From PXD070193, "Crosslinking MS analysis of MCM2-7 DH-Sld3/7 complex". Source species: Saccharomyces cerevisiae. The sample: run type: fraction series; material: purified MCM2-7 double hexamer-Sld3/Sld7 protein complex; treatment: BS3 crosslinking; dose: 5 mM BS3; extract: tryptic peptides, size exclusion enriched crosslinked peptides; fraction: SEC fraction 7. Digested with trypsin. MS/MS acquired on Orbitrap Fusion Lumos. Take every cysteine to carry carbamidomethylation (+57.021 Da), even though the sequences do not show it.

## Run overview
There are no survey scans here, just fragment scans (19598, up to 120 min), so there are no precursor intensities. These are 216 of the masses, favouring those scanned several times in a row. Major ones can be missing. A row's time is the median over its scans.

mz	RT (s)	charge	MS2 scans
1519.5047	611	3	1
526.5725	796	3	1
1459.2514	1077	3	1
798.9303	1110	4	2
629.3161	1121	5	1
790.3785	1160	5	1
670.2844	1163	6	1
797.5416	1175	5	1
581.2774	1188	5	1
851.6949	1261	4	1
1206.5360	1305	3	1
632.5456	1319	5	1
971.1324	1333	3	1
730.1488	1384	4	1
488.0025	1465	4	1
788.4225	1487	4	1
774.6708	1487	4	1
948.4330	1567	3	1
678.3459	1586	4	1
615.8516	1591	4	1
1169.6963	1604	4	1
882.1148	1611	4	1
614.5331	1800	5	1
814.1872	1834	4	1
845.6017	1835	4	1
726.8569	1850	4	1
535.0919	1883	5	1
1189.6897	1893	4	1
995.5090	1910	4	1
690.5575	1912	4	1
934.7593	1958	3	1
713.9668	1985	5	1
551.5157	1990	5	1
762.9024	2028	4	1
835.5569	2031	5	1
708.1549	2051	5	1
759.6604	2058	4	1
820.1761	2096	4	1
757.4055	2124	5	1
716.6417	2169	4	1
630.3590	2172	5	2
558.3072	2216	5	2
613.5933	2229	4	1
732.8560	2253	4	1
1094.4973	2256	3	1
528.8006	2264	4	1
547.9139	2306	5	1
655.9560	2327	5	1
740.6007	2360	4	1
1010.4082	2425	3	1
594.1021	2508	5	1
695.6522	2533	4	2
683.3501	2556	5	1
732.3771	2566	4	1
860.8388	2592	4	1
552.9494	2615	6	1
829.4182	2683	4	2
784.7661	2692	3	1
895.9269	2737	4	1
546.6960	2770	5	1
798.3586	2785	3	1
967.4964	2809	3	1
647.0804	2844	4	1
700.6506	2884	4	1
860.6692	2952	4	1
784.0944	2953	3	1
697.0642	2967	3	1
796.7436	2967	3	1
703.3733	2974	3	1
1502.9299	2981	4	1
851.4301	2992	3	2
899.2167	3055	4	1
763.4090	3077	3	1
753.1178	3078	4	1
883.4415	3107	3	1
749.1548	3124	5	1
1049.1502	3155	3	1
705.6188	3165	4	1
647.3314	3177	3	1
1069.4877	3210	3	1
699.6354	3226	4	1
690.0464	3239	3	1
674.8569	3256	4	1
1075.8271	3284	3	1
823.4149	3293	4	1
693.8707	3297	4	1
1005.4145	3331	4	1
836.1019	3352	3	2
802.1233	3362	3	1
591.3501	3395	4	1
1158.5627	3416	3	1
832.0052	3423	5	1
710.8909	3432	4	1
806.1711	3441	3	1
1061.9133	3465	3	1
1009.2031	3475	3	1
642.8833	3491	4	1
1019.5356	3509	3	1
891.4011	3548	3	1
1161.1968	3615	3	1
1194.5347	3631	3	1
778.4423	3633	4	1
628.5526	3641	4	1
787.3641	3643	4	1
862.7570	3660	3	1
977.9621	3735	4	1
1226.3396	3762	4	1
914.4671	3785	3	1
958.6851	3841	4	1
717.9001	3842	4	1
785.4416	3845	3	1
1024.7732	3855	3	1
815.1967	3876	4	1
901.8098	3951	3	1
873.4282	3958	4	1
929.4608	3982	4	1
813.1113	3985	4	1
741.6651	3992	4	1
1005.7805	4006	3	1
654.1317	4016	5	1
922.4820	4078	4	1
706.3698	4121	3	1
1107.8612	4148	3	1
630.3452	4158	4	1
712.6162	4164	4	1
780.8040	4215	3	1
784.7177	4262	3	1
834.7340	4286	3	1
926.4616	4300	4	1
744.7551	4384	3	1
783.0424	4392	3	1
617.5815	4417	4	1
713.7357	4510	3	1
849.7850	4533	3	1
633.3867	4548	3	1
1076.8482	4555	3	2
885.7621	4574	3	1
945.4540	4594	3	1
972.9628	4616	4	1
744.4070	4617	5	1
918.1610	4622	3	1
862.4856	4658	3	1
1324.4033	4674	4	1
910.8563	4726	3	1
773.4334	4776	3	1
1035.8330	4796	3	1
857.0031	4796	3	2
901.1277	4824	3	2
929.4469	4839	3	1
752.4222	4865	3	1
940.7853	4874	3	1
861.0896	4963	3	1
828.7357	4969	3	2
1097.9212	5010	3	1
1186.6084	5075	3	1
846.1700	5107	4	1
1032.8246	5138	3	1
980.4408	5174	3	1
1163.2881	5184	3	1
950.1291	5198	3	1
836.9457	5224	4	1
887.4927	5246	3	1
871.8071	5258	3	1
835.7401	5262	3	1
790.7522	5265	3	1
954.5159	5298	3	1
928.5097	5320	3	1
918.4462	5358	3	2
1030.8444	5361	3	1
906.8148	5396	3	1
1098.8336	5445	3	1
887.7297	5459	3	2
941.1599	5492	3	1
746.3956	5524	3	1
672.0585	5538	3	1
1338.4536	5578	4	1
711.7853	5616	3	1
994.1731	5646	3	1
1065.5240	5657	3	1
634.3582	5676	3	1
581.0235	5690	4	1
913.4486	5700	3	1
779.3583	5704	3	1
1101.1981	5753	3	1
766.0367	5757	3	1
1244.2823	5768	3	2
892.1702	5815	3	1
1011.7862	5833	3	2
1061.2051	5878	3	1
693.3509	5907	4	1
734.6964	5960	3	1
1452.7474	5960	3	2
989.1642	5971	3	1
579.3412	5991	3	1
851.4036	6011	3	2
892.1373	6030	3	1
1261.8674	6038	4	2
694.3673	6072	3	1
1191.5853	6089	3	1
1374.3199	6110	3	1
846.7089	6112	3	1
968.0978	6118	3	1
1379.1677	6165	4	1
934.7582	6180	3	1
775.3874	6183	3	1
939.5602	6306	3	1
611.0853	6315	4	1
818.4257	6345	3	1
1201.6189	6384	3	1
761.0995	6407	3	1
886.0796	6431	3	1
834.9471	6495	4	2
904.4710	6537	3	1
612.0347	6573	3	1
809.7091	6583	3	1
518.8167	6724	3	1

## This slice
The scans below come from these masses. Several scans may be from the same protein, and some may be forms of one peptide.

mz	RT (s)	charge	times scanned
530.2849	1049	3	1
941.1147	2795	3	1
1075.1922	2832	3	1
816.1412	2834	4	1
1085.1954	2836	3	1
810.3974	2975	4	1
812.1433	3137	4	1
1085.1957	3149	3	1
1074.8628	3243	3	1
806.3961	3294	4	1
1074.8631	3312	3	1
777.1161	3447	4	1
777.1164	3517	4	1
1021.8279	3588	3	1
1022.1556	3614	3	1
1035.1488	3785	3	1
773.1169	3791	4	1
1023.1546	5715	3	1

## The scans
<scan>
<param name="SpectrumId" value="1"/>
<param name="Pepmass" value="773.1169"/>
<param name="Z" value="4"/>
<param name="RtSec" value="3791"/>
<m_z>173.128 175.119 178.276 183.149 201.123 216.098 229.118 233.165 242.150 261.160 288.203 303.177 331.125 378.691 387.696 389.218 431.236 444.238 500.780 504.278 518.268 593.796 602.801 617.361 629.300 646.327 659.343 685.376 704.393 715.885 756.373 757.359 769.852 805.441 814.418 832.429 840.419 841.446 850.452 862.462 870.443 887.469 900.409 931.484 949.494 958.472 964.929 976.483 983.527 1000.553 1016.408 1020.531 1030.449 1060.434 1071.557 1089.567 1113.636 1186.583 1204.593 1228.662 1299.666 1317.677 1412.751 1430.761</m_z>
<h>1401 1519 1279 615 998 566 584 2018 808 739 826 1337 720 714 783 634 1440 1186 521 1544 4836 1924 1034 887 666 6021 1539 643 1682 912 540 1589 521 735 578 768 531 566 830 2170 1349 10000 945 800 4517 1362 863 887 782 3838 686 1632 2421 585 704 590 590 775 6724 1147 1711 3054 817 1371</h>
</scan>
Candidates:
1) LFQASTMDAASQDPIGGLNQASGTSLSEIR, carrying an aluminium ion in place of three protons (+23.958 Da) at an undetermined site (confidence 40%)
Assigned peaks:
175.12 → y1
216.10 → int ASG
233.17 → a2
261.16 → b2
288.20 → y2
331.13 → int SQD
389.22 → b3
504.28 → y4
617.36 → y5
704.39 → y6
805.44 → y7
841.45 → y17-H2O 2+
850.45 → y17 2+
862.46 → y8
931.48 → y9-H2O
949.49 → y9
1020.53 → y10
1060.43 → b10

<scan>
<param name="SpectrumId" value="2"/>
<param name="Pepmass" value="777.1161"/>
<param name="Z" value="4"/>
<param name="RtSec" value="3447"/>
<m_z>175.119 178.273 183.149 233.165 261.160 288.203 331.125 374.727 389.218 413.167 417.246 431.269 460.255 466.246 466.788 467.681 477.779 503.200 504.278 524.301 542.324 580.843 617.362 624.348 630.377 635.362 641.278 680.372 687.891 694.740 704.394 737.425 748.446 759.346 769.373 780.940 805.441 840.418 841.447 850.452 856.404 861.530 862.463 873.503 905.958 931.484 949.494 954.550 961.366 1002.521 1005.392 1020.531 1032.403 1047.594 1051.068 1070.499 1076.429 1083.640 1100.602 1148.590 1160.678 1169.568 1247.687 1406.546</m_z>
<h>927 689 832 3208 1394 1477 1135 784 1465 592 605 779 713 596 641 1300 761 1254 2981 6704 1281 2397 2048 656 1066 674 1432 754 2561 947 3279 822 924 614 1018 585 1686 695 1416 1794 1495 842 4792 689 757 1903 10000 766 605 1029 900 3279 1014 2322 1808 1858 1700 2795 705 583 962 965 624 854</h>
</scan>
Candidates:
1) LFQASTM[+15.9949]DAASQDPIGGLNQASGTSLSEIR, carrying an aluminium ion in place of three protons (+23.958 Da) at an undetermined site (confidence 90%)
Assigned peaks:
175.12 → y1
233.17 → a2
261.16 → b2
288.20 → y2
331.13 → int SQD
389.22 → b3
417.25 → y3
460.26 → b4
466.25 → y9-H2O 2+
504.28 → y4
617.36 → y5
704.39 → y6
805.44 → y7
841.45 → y17-H2O 2+
850.45 → y17 2+
862.46 → y8
931.48 → y9-H2O
949.49 → y9
1002.52 → y10-H2O
1005.39 → b9
1020.53 → y10
1076.43 → b10
1148.59 → y11
1406.55 → b13

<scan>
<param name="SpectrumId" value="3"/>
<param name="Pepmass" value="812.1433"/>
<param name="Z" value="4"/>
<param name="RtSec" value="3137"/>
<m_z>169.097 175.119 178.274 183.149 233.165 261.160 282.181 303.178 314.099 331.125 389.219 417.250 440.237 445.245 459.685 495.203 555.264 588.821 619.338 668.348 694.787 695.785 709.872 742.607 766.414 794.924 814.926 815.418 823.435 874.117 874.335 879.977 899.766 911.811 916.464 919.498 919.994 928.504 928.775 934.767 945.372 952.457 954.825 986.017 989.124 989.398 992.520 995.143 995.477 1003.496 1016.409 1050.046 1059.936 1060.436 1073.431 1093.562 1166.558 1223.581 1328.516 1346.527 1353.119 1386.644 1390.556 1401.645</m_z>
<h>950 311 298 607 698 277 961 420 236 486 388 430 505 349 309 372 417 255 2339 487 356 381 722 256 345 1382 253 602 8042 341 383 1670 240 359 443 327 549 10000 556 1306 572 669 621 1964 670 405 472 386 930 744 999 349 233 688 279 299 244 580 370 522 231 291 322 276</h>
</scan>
Candidates:
1) LFQASTMDAASQDPIGGLNQASGTSLSEIRR plus an aluminium ion in place of three protons (+23.958 Da), site not determined (confidence 40%)
Assigned peaks:
175.12 → y1
233.17 → a2
261.16 → b2
331.13 → int SQD
389.22 → b3
588.82 → y11 2+
619.34 → y18 3+
709.87 → y13 2+
766.41 → y14 2+
794.92 → y15 2+
814.93 → y16-NH3 2+
823.44 → y16 2+
879.98 → y17 2+
919.50 → y18-H2O 2+
919.99 → y18-NH3 2+
928.50 → y18 2+
986.02 → y19 2+
989.40 → b9
1050.05 → y20 2+
1060.44 → b10
1093.56 → y21 2+
1390.56 → b13

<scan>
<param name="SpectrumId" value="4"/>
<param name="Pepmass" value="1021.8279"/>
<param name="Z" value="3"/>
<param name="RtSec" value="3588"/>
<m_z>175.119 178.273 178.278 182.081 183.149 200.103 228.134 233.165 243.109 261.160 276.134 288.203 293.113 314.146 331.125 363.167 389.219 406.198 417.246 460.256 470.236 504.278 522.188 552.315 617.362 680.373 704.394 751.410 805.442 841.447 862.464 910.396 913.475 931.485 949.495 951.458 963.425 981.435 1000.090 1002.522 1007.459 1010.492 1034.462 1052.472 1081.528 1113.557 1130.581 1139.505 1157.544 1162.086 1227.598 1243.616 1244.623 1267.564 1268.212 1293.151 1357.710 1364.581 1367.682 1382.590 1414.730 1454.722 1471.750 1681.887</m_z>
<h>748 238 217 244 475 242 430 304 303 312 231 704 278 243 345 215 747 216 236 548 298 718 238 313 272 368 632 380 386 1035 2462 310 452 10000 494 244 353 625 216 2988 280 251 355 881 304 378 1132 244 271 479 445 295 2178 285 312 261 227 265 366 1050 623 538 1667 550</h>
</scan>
Against scan 2, this peptide measures about 41.97 Da lighter. Recurring here: scan 2's y1, y2, y3, y4, y5, y6, y7 and y8.
Candidates:
1) LFQASTM[+15.9949]DAASQDPIGGLNQAS[-18.0106]GTSLSEIR (confidence 90%)
Assigned peaks:
175.12 → y1
200.10 → int QA
228.13 → int LN
233.17 → a2
243.11 → int NQ
261.16 → b2
276.13 → int FQ
288.20 → y2
314.15 → int NQA
331.13 → int SQD
389.22 → b3
417.25 → y3
460.26 → b4
504.28 → y4
552.32 → int PIGGLN
617.36 → y5
704.39 → y6
805.44 → y7
841.45 → y17 2+
862.46 → y8
910.40 → b8
913.48 → y9-H2O
931.49 → y9
963.43 → b9-H2O
981.44 → b9
1002.52 → y10
1034.46 → b10-H2O
1052.47 → b10
1113.56 → y11-NH3
1130.58 → y11
1139.51 → b11
1227.60 → y12-NH3
1244.62 → y12
1267.56 → b12
1357.71 → y13
1364.58 → b13-H2O
1382.59 → b13
1414.73 → y14
1454.72 → y15-NH3
1471.75 → y15
1681.89 → y17

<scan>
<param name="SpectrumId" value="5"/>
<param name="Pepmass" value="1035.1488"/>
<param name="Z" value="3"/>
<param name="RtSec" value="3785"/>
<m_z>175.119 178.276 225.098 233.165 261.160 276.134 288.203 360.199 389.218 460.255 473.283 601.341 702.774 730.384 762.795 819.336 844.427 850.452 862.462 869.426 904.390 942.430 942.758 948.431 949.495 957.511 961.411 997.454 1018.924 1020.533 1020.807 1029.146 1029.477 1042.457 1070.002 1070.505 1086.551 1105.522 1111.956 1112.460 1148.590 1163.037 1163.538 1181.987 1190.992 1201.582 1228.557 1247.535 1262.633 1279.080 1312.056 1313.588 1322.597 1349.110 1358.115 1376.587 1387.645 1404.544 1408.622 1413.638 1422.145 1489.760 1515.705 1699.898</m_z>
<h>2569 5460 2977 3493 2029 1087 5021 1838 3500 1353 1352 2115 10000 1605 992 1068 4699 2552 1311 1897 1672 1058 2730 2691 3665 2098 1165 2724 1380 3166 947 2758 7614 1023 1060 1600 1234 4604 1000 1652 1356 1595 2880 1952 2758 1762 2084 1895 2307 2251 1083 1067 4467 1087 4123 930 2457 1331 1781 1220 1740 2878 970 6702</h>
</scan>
Relative to scan 2, the neutral mass is about 2.01 Da lighter. Recurring here: that scan's b4, y1, y2, y8, y9, y10, y11 and y17 2+. Moved by the same mass: that scan's b13 to 1404.54.
Candidates:
1) LFQASTMDAASQDPIGGLNQASGTSLSEIR with a calcium ion in place of two protons (+37.947 Da); the site is not settled (confidence 90%)
Assigned peaks:
175.12 → y1
233.17 → a2
261.16 → b2
276.13 → int FQ
288.20 → y2
389.22 → b3
460.26 → b4
850.45 → y17 2+
862.46 → y8
948.43 → y28 3+
949.50 → y9
997.45 → y29 3+
1020.53 → y10
1029.15 → p-H2O 3+
1029.48 → p-NH3 3+
1070.00 → y21 2+
1070.51 → y21 2+ M+1
1105.52 → y22 2+
1148.59 → y11
1163.04 → y23 2+
1163.54 → y23 2+ M+1
1228.56 → y24 2+
1262.63 → y12
1279.08 → y25 2+
1313.59 → y26-H2O 2+
1322.60 → y26 2+
1349.11 → y27-H2O 2+
1358.12 → y27 2+
1404.54 → b13
1413.64 → y28-NH3 2+
1422.15 → y28 2+
1489.76 → y15
1699.90 → y17

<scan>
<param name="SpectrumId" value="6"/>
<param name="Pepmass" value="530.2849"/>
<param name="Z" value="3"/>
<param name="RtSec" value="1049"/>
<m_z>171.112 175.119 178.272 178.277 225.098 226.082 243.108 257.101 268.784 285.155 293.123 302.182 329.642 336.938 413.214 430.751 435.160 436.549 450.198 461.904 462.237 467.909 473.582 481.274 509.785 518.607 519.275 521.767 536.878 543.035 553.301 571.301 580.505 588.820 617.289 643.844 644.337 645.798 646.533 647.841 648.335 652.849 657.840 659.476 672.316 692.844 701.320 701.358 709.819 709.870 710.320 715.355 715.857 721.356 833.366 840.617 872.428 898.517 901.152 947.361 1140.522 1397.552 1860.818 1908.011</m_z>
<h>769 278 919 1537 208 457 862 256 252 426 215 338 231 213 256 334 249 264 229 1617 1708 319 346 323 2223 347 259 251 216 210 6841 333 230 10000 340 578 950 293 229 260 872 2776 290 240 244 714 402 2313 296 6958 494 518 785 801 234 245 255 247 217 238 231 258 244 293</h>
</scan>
Candidates:
1) GLNQASGTSLSEIRR (confidence 99%)
Assigned peaks:
171.11 → b2
175.12 → y1
243.11 → int NQ
285.16 → b3
413.21 → b4
430.75 → y7 2+
473.58 → y13 3+
481.27 → y8 2+
509.79 → y9 2+
553.30 → y10 2+
588.82 → y11 2+
643.84 → y12-H2O 2+
644.34 → y12-NH3 2+
652.85 → y12 2+
701.36 → y13-NH3 2+
709.87 → y13 2+

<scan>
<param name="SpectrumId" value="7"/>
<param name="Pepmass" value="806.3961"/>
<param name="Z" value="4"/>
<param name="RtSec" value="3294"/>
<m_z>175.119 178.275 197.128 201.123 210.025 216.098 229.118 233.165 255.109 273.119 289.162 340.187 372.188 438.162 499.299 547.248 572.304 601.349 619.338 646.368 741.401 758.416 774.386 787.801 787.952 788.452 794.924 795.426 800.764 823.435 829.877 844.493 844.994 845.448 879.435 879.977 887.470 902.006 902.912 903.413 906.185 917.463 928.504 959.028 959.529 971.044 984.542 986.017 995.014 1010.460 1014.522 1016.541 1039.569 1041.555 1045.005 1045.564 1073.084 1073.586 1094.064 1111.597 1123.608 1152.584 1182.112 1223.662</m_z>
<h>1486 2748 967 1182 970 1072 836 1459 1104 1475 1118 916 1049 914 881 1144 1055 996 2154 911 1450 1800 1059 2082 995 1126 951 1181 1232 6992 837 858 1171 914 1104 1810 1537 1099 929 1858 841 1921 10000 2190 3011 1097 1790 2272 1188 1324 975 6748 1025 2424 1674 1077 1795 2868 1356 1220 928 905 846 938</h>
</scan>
Candidates:
1) LFQASTMDAASQ[+0.9840]DPIGGLNQASGTSLSEIRR (confidence 65%)
2) LFQ[+0.9840]ASTMDAASQDPIGGLNQASGTSLSEIRR (confidence 15%)
Assigned peaks, taking the likeliest candidate:
175.12 → y1
216.10 → int ASG
233.17 → a2
372.19 → b3-NH3
619.34 → y18 3+
794.92 → y15 2+
795.43 → y15 2+ M+1
823.44 → y16 2+
879.98 → y17 2+
928.50 → y18 2+
986.02 → y19 2+
1094.06 → y21 2+

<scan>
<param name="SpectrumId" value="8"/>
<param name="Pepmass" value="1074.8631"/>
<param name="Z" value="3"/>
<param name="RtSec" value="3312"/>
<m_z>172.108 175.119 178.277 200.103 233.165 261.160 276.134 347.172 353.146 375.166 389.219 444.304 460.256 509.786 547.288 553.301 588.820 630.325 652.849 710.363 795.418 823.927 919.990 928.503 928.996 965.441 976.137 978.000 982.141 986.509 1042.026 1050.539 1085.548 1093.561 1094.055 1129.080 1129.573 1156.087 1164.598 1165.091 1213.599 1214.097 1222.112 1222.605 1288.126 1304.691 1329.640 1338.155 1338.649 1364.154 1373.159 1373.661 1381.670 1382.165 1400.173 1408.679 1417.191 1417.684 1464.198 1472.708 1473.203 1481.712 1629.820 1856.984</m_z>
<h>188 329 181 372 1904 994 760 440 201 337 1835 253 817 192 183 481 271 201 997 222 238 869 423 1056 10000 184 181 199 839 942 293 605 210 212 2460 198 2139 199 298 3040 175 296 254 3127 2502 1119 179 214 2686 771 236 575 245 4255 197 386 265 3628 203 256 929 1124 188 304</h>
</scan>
Compared with scan 6, the neutral mass is about 1633.73 Da heavier. Recurring here: that scan's y1, y9 2+, y10 2+, y11 2+ and y12 2+.
Candidates:
1) LFQASTMDAASQDPIGGLN[+0.9840]QASGTSLSEIRR (confidence 99%)
Assigned peaks:
172.11 → int QA-CO
175.12 → y1
200.10 → int QA
233.17 → a2
261.16 → b2
276.13 → int FQ
347.17 → int FQA
389.22 → b3
444.30 → y3
460.26 → b4
509.79 → y9 2+
547.29 → b5
553.30 → y10 2+
588.82 → y11 2+
630.33 → b6-H2O
652.85 → y12 2+
710.36 → y13 2+
795.42 → y15 2+
823.93 → y16 2+
919.99 → y18-H2O 2+
929.00 → y18 2+
965.44 → b9
978.00 → y19-NH3 2+
986.51 → y19 2+
1042.03 → y20-NH3 2+
1050.54 → y20 2+
1085.55 → y21-NH3 2+
1094.06 → y21 2+
1129.57 → y22 2+
1156.09 → y23-H2O 2+
1165.09 → y23 2+
1213.60 → y24-H2O 2+
1214.10 → y24-NH3 2+
1222.61 → y24 2+
1288.13 → y25 2+
1304.69 → y12
1329.64 → y26-H2O 2+
1338.65 → y26 2+
1373.16 → y27-H2O 2+
1373.66 → y27-NH3 2+
1382.17 → y27 2+
1408.68 → y28-H2O 2+
1417.68 → y28 2+
1472.71 → y29-H2O 2+
1473.20 → y29-NH3 2+
1481.71 → y29 2+
1629.82 → y16-NH3
1856.98 → y18

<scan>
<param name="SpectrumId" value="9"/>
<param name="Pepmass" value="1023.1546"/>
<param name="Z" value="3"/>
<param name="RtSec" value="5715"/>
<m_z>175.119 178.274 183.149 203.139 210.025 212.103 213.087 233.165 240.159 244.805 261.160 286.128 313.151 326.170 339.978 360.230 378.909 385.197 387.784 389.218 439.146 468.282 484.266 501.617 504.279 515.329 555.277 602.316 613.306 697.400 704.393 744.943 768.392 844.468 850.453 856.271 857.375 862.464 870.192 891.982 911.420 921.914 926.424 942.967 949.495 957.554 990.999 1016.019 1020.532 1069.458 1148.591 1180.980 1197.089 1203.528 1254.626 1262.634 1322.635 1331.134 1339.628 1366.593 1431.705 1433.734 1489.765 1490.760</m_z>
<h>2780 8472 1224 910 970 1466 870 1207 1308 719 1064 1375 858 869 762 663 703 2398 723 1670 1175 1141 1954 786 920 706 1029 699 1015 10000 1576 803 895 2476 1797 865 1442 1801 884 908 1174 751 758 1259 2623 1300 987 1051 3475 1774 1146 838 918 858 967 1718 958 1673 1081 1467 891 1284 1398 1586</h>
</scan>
Candidates:
1) LFQASTMDAASQ[+0.9840]DPIGGLNQASGTSLSEIR via the M+1 peak (confidence 30%)
2) LFQ[+0.9840]ASTMDAASQ[+0.9840]DPIGGLNQASGTSLSEIR (confidence 15%)
Assigned peaks, taking the likeliest candidate:
175.12 → y1
233.17 → a2
261.16 → b2
326.17 → int DPI
389.22 → b3
504.28 → y4
704.39 → y6
850.45 → y17 2+
862.46 → y8
949.50 → y9
1020.53 → y10
1148.59 → y11
1262.63 → y12
1339.63 → y27 2+
1489.77 → y15
1490.76 → y15 M+1

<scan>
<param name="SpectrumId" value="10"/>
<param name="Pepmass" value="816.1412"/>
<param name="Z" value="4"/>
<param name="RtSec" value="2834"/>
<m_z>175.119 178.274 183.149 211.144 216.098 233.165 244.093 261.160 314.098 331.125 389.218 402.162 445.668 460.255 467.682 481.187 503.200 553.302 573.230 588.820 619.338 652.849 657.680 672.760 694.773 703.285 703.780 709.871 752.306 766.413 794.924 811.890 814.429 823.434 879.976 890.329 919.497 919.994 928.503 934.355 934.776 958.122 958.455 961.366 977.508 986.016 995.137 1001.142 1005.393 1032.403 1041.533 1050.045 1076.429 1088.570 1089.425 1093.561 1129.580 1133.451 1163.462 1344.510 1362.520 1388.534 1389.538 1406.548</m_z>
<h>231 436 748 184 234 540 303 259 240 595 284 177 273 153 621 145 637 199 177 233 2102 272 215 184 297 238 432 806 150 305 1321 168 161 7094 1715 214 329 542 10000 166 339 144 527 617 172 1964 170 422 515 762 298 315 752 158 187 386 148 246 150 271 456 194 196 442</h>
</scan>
Relative to scan 2, the neutral mass is about 156.10 Da heavier. The peaks in common include scan 2's b2, b3, b4, b9, b10, b13 and y1. Shifted by that mass, divided by the ion's charge: that scan's y17 2+ to 928.50 (y18 2+ here).
Candidates:
1) LFQASTM[+15.9949]DAASQDPIGGLNQASGTSLSEIRR with an aluminium ion in place of three protons (+23.958 Da); the site is not settled (confidence 90%)
Assigned peaks:
175.12 → y1
183.15 → int PI-CO
211.14 → int PI
216.10 → int SQ
233.17 → a2
244.09 → int QD
261.16 → b2
331.13 → int SQD
389.22 → b3
402.16 → int ASQD
460.26 → b4
553.30 → y10 2+
588.82 → y11 2+
619.34 → y18 3+
652.85 → y12 2+
657.68 → y19 3+
709.87 → y13 2+
766.41 → y14 2+
794.92 → y15 2+
811.89 → p-NH3 4+
814.43 → y16-H2O 2+
823.43 → y16 2+
879.98 → y17 2+
919.50 → y18-H2O 2+
919.99 → y18-NH3 2+
928.50 → y18 2+
934.36 → b8
934.78 → y27 3+
958.46 → y28 3+
977.51 → y19-NH3 2+
986.02 → y19 2+
1001.14 → y29 3+
1005.39 → b9
1041.53 → y20-NH3 2+
1050.05 → y20 2+
1076.43 → b10
1088.57 → y10-NH3
1093.56 → y21 2+
1163.46 → b11
1388.53 → b13-H2O
1389.54 → b13-H2O M+1
1406.55 → b13

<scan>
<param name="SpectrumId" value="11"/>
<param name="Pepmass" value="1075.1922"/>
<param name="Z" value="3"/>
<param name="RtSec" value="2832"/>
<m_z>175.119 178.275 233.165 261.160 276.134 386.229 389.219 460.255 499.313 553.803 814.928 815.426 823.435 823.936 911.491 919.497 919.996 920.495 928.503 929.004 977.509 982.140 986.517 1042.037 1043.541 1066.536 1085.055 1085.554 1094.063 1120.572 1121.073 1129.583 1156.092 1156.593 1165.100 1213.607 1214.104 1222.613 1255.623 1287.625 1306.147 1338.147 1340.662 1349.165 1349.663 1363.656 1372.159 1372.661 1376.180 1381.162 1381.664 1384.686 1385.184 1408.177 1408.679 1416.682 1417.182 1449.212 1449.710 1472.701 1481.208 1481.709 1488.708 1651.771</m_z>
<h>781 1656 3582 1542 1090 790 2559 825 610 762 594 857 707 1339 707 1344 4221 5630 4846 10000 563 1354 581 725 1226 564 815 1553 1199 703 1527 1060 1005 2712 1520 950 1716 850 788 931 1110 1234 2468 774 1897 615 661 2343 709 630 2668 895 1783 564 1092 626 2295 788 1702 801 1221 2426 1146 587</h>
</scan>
Candidates:
1) LFQASTMDAASQDPIGGLNQ[+0.9840]ASGTSLSEIRR via the M+1 peak (confidence 90%)
Assigned peaks:
175.12 → y1
233.17 → a2
261.16 → b2
276.13 → int FQ
389.22 → b3
460.26 → b4
814.93 → y16-H2O 2+
815.43 → y16-NH3 2+
823.94 → y16 2+
920.00 → y18-H2O 2+
920.50 → y18-NH3 2+
929.00 → y18 2+
977.51 → y19-H2O 2+
986.52 → y19 2+
1042.04 → y20-NH3 2+
1085.06 → y21-H2O 2+
1085.55 → y21-NH3 2+
1094.06 → y21 2+
1120.57 → y22-H2O 2+
1121.07 → y22-NH3 2+
1129.58 → y22 2+
1156.09 → y23-H2O 2+
1156.59 → y23-NH3 2+
1165.10 → y23 2+
1213.61 → y24-H2O 2+
1214.10 → y24-NH3 2+
1222.61 → y24 2+
1408.68 → y28-H2O 2+
1472.70 → y29-H2O 2+
1481.71 → y29 2+

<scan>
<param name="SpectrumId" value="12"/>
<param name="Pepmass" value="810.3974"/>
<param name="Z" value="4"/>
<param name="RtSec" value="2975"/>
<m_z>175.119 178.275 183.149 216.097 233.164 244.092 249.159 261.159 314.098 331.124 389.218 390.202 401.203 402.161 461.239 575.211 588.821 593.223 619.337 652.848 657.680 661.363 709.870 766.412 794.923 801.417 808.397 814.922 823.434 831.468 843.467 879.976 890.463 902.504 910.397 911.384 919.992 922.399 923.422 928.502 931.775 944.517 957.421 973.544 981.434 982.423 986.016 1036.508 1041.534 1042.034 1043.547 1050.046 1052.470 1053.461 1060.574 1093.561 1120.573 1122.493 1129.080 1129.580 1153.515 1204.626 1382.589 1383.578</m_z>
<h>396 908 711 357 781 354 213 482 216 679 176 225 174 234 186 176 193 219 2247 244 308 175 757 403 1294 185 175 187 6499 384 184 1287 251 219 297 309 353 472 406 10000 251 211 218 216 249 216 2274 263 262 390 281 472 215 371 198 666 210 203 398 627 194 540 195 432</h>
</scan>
Against scan 8, this peptide measures about 15.99 Da heavier. Shared peaks include that scan's b2, y1, y11 2+ and y12 2+.
Candidates:
1) LFQ[+0.9840]ASTM[+15.9949]DAASQDPIGGLNQASGTSLSEIRR (confidence 85%)
2) LFQASTM[+15.9949]DAASQDPIGGLNQASGTSLSEIRR via the M+1 peak (confidence 15%)
Assigned peaks, taking the likeliest candidate:
175.12 → y1
216.10 → int SQ
233.16 → a2
244.09 → int QD
261.16 → b2
331.12 → int SQD
390.20 → b3
402.16 → int ASQD
461.24 → b4
588.82 → y11 2+
619.34 → y18 3+
652.85 → y12 2+
657.68 → y19 3+
709.87 → y13 2+
766.41 → y14 2+
794.92 → y15 2+
814.92 → y16-NH3 2+
823.43 → y16 2+
843.47 → y7-NH3
879.98 → y17 2+
911.38 → b8
919.99 → y18-NH3 2+
928.50 → y18 2+
944.52 → y8-NH3
982.42 → b9
986.02 → y19 2+
1041.53 → y20-NH3 2+
1042.03 → y20-NH3 2+ M+1
1050.05 → y20 2+
1053.46 → b10
1093.56 → y21 2+
1120.57 → y22-NH3 2+
1129.08 → y22 2+
1129.58 → y22 2+ M+1
1383.58 → b13

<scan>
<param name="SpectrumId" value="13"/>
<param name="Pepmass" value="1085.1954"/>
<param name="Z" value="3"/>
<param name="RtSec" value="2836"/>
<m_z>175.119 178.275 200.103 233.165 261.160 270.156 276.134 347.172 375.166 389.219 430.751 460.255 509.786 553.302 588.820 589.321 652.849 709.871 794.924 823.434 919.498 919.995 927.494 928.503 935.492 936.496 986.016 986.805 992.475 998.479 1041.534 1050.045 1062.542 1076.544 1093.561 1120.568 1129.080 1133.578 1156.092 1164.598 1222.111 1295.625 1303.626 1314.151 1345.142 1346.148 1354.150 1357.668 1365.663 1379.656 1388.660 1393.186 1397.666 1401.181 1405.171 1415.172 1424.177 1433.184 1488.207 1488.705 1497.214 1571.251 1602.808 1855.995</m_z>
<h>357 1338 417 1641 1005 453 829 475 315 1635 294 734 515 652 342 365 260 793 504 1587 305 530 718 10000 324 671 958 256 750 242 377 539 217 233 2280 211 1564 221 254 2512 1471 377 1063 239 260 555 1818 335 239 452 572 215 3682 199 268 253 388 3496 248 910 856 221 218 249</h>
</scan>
Relative to scan 8, this peptide measures about 31.00 Da heavier. Recurring here: that scan's b2, b3, b4, y1, y9 2+, y10 2+, y11 2+ and y12 2+. Shifted by that mass, divided by the ion's charge: scan 8's y25 2+ to 1303.63, y26 2+ to 1354.15, y27 2+ to 1397.67, y28 2+ to 1433.18, y29 2+ to 1497.21.
Candidates:
1) LFQASTM[+31.9898]DAASQDPIGGLNQASGTSLSEIRR (confidence 90%)
Assigned peaks:
175.12 → y1
200.10 → int QA
233.17 → a2
261.16 → b2
276.13 → int FQ
347.17 → int FQA
389.22 → b3
430.75 → y7 2+
460.26 → b4
509.79 → y9 2+
553.30 → y10 2+
588.82 → y11 2+
589.32 → y11 2+ M+1
652.85 → y12 2+
709.87 → y13 2+
794.92 → y15 2+
823.43 → y16 2+
919.50 → y18-H2O 2+
920.00 → y18-NH3 2+
928.50 → y18 2+
986.02 → y19 2+
998.48 → y29 3+
1041.53 → y20-NH3 2+
1050.05 → y20 2+
1093.56 → y21 2+
1120.57 → y22-NH3 2+
1129.08 → y22 2+
1156.09 → y23-NH3 2+
1164.60 → y23 2+
1222.11 → y24 2+
1303.63 → y25 2+
1345.14 → y26-H2O 2+
1354.15 → y26 2+
1388.66 → y27-H2O 2+
1397.67 → y27 2+
1424.18 → y28-H2O 2+
1433.18 → y28 2+
1488.21 → y29-H2O 2+
1488.71 → y29-NH3 2+
1497.21 → y29 2+
1856.00 → y18

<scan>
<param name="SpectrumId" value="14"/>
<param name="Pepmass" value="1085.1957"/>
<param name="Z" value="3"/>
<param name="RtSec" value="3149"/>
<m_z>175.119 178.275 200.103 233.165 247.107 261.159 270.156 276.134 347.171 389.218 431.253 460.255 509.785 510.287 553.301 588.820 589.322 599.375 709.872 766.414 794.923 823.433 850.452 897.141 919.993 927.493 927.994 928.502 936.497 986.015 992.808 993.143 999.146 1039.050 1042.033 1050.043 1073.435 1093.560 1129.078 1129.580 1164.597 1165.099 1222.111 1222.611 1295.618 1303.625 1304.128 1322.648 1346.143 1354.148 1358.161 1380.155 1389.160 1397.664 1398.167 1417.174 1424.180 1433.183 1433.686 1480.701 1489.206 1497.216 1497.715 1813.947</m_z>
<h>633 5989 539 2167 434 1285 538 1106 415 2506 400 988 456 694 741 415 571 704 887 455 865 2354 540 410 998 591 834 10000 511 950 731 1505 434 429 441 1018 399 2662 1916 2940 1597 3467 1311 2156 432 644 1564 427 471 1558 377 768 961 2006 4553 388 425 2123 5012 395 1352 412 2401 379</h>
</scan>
The same precursor as scan 13, but 5 min later. Recurring here: that scan's y22 2+, y23 2+, y24 2+, y25 2+, y26 2+, y27 2+, y28 2+ and y29 2+.
Candidates:
1) LFQASTM[+31.9898]DAASQDPIGGLNQASGTSLSEIRR (confidence 90%)
Assigned peaks:
175.12 → y1
200.10 → int QA
233.17 → a2
261.16 → b2
276.13 → int FQ
347.17 → int FQA
389.22 → b3
460.26 → b4
509.79 → y9 2+
553.30 → y10 2+
588.82 → y11 2+
589.32 → y11 2+ M+1
709.87 → y13 2+
766.41 → y14 2+
794.92 → y15 2+
823.43 → y16 2+
919.99 → y18-NH3 2+
928.50 → y18 2+
986.02 → y19 2+
1050.04 → y20 2+
1093.56 → y21 2+
1129.08 → y22 2+
1129.58 → y22 2+ M+1
1164.60 → y23 2+
1165.10 → y23 2+ M+1
1222.11 → y24 2+
1222.61 → y24 2+ M+1
1303.63 → y25 2+
1304.13 → y25 2+ M+1
1354.15 → y26 2+
1389.16 → y27-NH3 2+
1397.66 → y27 2+
1398.17 → y27 2+ M+1
1424.18 → y28-H2O 2+
1433.18 → y28 2+
1433.69 → y28 2+ M+1
1497.22 → y29 2+

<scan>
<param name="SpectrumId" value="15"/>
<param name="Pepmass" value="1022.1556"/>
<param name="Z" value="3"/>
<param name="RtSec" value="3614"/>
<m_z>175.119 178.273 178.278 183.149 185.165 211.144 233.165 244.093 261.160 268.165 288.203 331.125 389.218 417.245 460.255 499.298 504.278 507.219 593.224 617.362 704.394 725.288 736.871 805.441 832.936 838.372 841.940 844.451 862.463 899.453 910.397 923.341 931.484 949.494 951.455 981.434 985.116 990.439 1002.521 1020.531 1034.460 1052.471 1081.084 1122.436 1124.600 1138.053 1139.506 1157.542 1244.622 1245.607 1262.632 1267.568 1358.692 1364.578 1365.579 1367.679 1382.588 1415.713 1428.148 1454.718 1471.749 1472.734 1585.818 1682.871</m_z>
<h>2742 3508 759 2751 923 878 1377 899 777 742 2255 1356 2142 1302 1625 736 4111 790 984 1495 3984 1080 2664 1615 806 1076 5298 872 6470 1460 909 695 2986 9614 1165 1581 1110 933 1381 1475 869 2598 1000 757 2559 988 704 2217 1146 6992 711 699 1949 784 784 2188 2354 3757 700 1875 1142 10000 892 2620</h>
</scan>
Relative to scan 4, the neutral mass is about 0.98 Da heavier. Recurring here: scan 4's y1, y2, y3, y4, y5, y6, y7 and y8. Moved by the same mass: scan 4's y12 to 1245.61, y13 to 1358.69, y14 to 1415.71, y15 to 1472.73, y17 to 1682.87.
Candidates:
1) LFQASTM[+15.9949]DAASQDPIGGLN[-17.0265]QASGTSLSEIR (confidence 65%)
2) LFQASTM[+15.9949]DAASQDPIGGLNQ[-17.0265]ASGTSLSEIR (confidence 10%)
Assigned peaks, taking the likeliest candidate:
175.12 → y1
183.15 → int PI-CO
211.14 → int PI
233.17 → a2
244.09 → int QD
261.16 → b2
268.17 → int PIG
288.20 → y2
331.13 → int SQD
389.22 → b3
417.25 → y3
460.26 → b4
504.28 → y4
617.36 → y5
704.39 → y6
736.87 → y15 2+
805.44 → y7
832.94 → y17-H2O 2+
841.94 → y17 2+
844.45 → y8-H2O
862.46 → y8
899.45 → y18 2+
910.40 → b8
931.48 → y9-H2O
949.49 → y9
981.43 → b9
1002.52 → y10-H2O
1020.53 → y10
1034.46 → b10-H2O
1052.47 → b10
1139.51 → b11
1245.61 → y12
1267.57 → b12
1358.69 → y13
1364.58 → b13-H2O
1365.58 → b13-H2O M+1
1382.59 → b13
1415.71 → y14
1454.72 → y15-H2O
1472.73 → y15
1585.82 → y16
1682.87 → y17

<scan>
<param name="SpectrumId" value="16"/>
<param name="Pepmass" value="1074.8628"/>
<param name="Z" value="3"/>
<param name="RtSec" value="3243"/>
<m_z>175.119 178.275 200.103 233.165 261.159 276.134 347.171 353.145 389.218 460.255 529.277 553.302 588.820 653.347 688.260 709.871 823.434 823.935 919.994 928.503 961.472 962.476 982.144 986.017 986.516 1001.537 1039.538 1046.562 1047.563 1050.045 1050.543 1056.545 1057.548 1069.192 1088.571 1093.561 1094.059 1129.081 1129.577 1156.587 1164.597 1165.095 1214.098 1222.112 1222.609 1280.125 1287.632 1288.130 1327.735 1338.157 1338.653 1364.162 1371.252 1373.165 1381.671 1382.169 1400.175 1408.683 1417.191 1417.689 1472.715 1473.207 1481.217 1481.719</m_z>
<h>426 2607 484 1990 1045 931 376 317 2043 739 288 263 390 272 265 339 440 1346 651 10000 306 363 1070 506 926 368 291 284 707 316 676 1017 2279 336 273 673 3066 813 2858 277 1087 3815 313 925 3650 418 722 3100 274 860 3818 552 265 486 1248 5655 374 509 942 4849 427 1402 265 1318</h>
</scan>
The same precursor as scan 8. A modification may sit on another residue here, which would move the fragments between the two sites. Recurring here: scan 8's y22 2+, y23 2+, y24 2+, y25 2+, y26 2+, y27 2+, y28 2+ and y29 2+.
Candidates:
1) LFQASTMDAASQ[+0.9840]DPIGGLNQASGTSLSEIRR (confidence 95%)
Assigned peaks:
175.12 → y1
200.10 → int QA
233.17 → a2
261.16 → b2
276.13 → int FQ
347.17 → int FQA
389.22 → b3
460.26 → b4
529.28 → b5-H2O
553.30 → y10 2+
588.82 → y11 2+
709.87 → y13 2+
823.43 → y16 2+
919.99 → y18-NH3 2+
928.50 → y18 2+
986.02 → y19 2+
986.52 → y19 2+ M+1
1001.54 → y9-NH3
1050.54 → y20 2+
1069.19 → p-NH3 3+
1088.57 → y10-NH3
1094.06 → y21 2+
1129.58 → y22 2+
1156.59 → y23-NH3 2+
1165.10 → y23 2+
1214.10 → y24-NH3 2+
1222.61 → y24 2+
1288.13 → y25 2+
1338.65 → y26 2+
1373.17 → y27-H2O 2+
1382.17 → y27 2+
1408.68 → y28-H2O 2+
1417.69 → y28 2+
1472.72 → y29-H2O 2+
1473.21 → y29-NH3 2+
1481.72 → y29 2+

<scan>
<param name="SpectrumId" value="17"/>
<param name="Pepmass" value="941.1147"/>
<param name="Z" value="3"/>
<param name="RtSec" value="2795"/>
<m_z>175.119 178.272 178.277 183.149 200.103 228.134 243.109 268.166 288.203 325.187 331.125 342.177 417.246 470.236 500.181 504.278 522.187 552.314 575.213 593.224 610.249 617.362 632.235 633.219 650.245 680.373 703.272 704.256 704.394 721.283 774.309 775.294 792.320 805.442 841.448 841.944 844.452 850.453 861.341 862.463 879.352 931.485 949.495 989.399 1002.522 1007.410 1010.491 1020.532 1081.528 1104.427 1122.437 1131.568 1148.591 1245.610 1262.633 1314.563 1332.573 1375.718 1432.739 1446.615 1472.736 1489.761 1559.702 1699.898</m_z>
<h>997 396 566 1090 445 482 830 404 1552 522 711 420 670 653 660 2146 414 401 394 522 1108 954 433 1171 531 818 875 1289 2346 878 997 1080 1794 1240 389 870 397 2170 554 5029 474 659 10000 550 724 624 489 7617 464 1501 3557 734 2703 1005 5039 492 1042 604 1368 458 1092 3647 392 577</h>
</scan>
Relative to scan 4, this peptide measures about 242.14 Da lighter. The peaks in common include scan 4's y1, y2, y3, y4, y5, y6, y7 and y8.
Candidates:
1) QASTM[+15.9949]DAASQDPIGGLNQASGTSLSEIR (confidence 99%)
Assigned peaks:
175.12 → y1
200.10 → b2
228.13 → int LN
243.11 → int NQ
268.17 → int PIG
288.20 → y2
325.19 → int PIGG
331.13 → int SQD
342.18 → int GGLN
417.25 → y3
504.28 → y4
552.31 → int PIGGLN
617.36 → y5
632.24 → b6-H2O
633.22 → b6-NH3
650.25 → b6
703.27 → b7-H2O
704.26 → b7-NH3
704.39 → y6
721.28 → b7
774.31 → b8-H2O
775.29 → b8-NH3
792.32 → b8
805.44 → y7
841.45 → y17-H2O 2+
841.94 → y17-NH3 2+
844.45 → y8-H2O
850.45 → y17 2+
861.34 → b9-H2O
862.46 → y8
879.35 → b9
931.49 → y9-H2O
949.50 → y9
989.40 → b10-H2O
1002.52 → y10-H2O
1007.41 → b10
1020.53 → y10
1104.43 → b11-H2O
1122.44 → b11
1131.57 → y11-NH3
1148.59 → y11
1245.61 → y12-NH3
1262.63 → y12
1314.56 → b13-H2O
1332.57 → b13
1375.72 → y13
1432.74 → y14
1446.62 → b15
1472.74 → y15-NH3
1489.76 → y15
1559.70 → b16
1699.90 → y17

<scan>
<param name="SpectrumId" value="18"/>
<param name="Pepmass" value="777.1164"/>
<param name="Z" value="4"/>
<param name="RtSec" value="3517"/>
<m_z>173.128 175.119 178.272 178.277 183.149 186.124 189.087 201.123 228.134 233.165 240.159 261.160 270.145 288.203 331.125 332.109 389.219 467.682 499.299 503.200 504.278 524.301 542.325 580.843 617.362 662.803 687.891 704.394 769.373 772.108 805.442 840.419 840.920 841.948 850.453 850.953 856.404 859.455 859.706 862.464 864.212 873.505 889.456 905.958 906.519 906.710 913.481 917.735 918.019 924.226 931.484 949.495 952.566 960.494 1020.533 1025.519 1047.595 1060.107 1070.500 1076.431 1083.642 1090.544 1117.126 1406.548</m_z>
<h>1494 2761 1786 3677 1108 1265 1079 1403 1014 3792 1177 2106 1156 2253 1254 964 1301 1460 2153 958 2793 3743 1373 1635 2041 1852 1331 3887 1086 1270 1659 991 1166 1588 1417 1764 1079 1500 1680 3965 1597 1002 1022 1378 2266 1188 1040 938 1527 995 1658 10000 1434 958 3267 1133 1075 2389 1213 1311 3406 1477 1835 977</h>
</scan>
Candidates:
1) LFQASTM[+15.9949]DAASQDPIGGLNQASGTSLSEIR with an aluminium ion in place of three protons (+23.958 Da); the site is not settled (confidence 40%)
Assigned peaks:
175.12 → y1
228.13 → int IGG
233.17 → a2
261.16 → b2
288.20 → y2
331.13 → int SQD
389.22 → b3
504.28 → y4
617.36 → y5
704.39 → y6
805.44 → y7
841.95 → y17-NH3 2+
850.45 → y17 2+
850.95 → y17 2+ M+1
862.46 → y8
931.48 → y9-H2O
949.50 → y9
1020.53 → y10
1076.43 → b10
1406.55 → b13

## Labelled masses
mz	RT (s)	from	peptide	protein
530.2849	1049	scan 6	GLNQASGTSLSEIRR	MCM5
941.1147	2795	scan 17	QASTM[+15.9949]DAASQDPIGGLNQASGTSLSEIR	MCM5
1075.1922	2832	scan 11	LFQASTMDAASQDPIGGLNQ[+0.9840]ASGTSLSEIRR via the M+1 peak	MCM5
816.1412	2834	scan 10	LFQASTM[+15.9949]DAASQDPIGGLNQASGTSLSEIRR and an aluminium ion in place of three protons (+23.958 Da), position not fixed by the fragments	MCM5
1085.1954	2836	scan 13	LFQASTM[+31.9898]DAASQDPIGGLNQASGTSLSEIRR	MCM5
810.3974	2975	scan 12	LFQ[+0.9840]ASTM[+15.9949]DAASQDPIGGLNQASGTSLSEIRR	MCM5
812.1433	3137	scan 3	LFQASTMDAASQDPIGGLNQASGTSLSEIRR, carrying an aluminium ion in place of three protons (+23.958 Da) at an undetermined site (only a guess)	MCM5, if the peptide is right
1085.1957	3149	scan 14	LFQASTM[+31.9898]DAASQDPIGGLNQASGTSLSEIRR	MCM5
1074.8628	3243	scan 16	LFQASTMDAASQ[+0.9840]DPIGGLNQASGTSLSEIRR	MCM5
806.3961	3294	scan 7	LFQASTMDAASQ[+0.9840]DPIGGLNQASGTSLSEIRR (site uncertain)	MCM5
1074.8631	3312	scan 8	LFQASTMDAASQDPIGGLN[+0.9840]QASGTSLSEIRR	MCM5
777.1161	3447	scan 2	LFQASTM[+15.9949]DAASQDPIGGLNQASGTSLSEIR with an aluminium ion in place of three protons (+23.958 Da); the site is not settled	MCM5
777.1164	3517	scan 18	LFQASTM[+15.9949]DAASQDPIGGLNQASGTSLSEIR and an aluminium ion in place of three protons (+23.958 Da), position not fixed by the fragments (only a guess)	MCM5, if the peptide is right
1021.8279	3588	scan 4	LFQASTM[+15.9949]DAASQDPIGGLNQAS[-18.0106]GTSLSEIR	MCM5
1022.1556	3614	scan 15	LFQASTM[+15.9949]DAASQDPIGGLN[-17.0265]QASGTSLSEIR (uncertain)	MCM5, if the peptide is right
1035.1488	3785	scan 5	LFQASTMDAASQDPIGGLNQASGTSLSEIR and a calcium ion in place of two protons (+37.947 Da), position not fixed by the fragments	MCM5
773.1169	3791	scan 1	LFQASTMDAASQDPIGGLNQASGTSLSEIR with an aluminium ion in place of three protons (+23.958 Da) (unlocalised) (only a guess)	MCM5, if the peptide is right
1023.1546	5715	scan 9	LFQASTMDAASQ[+0.9840]DPIGGLNQASGTSLSEIR via the M+1 peak (only a guess)	MCM5, if the peptide is right

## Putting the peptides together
- Scans 2, 4, 5, 6, 7, 8, 10, 11, 12, 13, 14, 16 and 17: 4 peptides of Minichromosome maintenance protein 5 (MCM5, P29496). These scans cover residues 683-713 of its 775 residues. Scans 1, 3, 9, 15 and 18 may belong here too.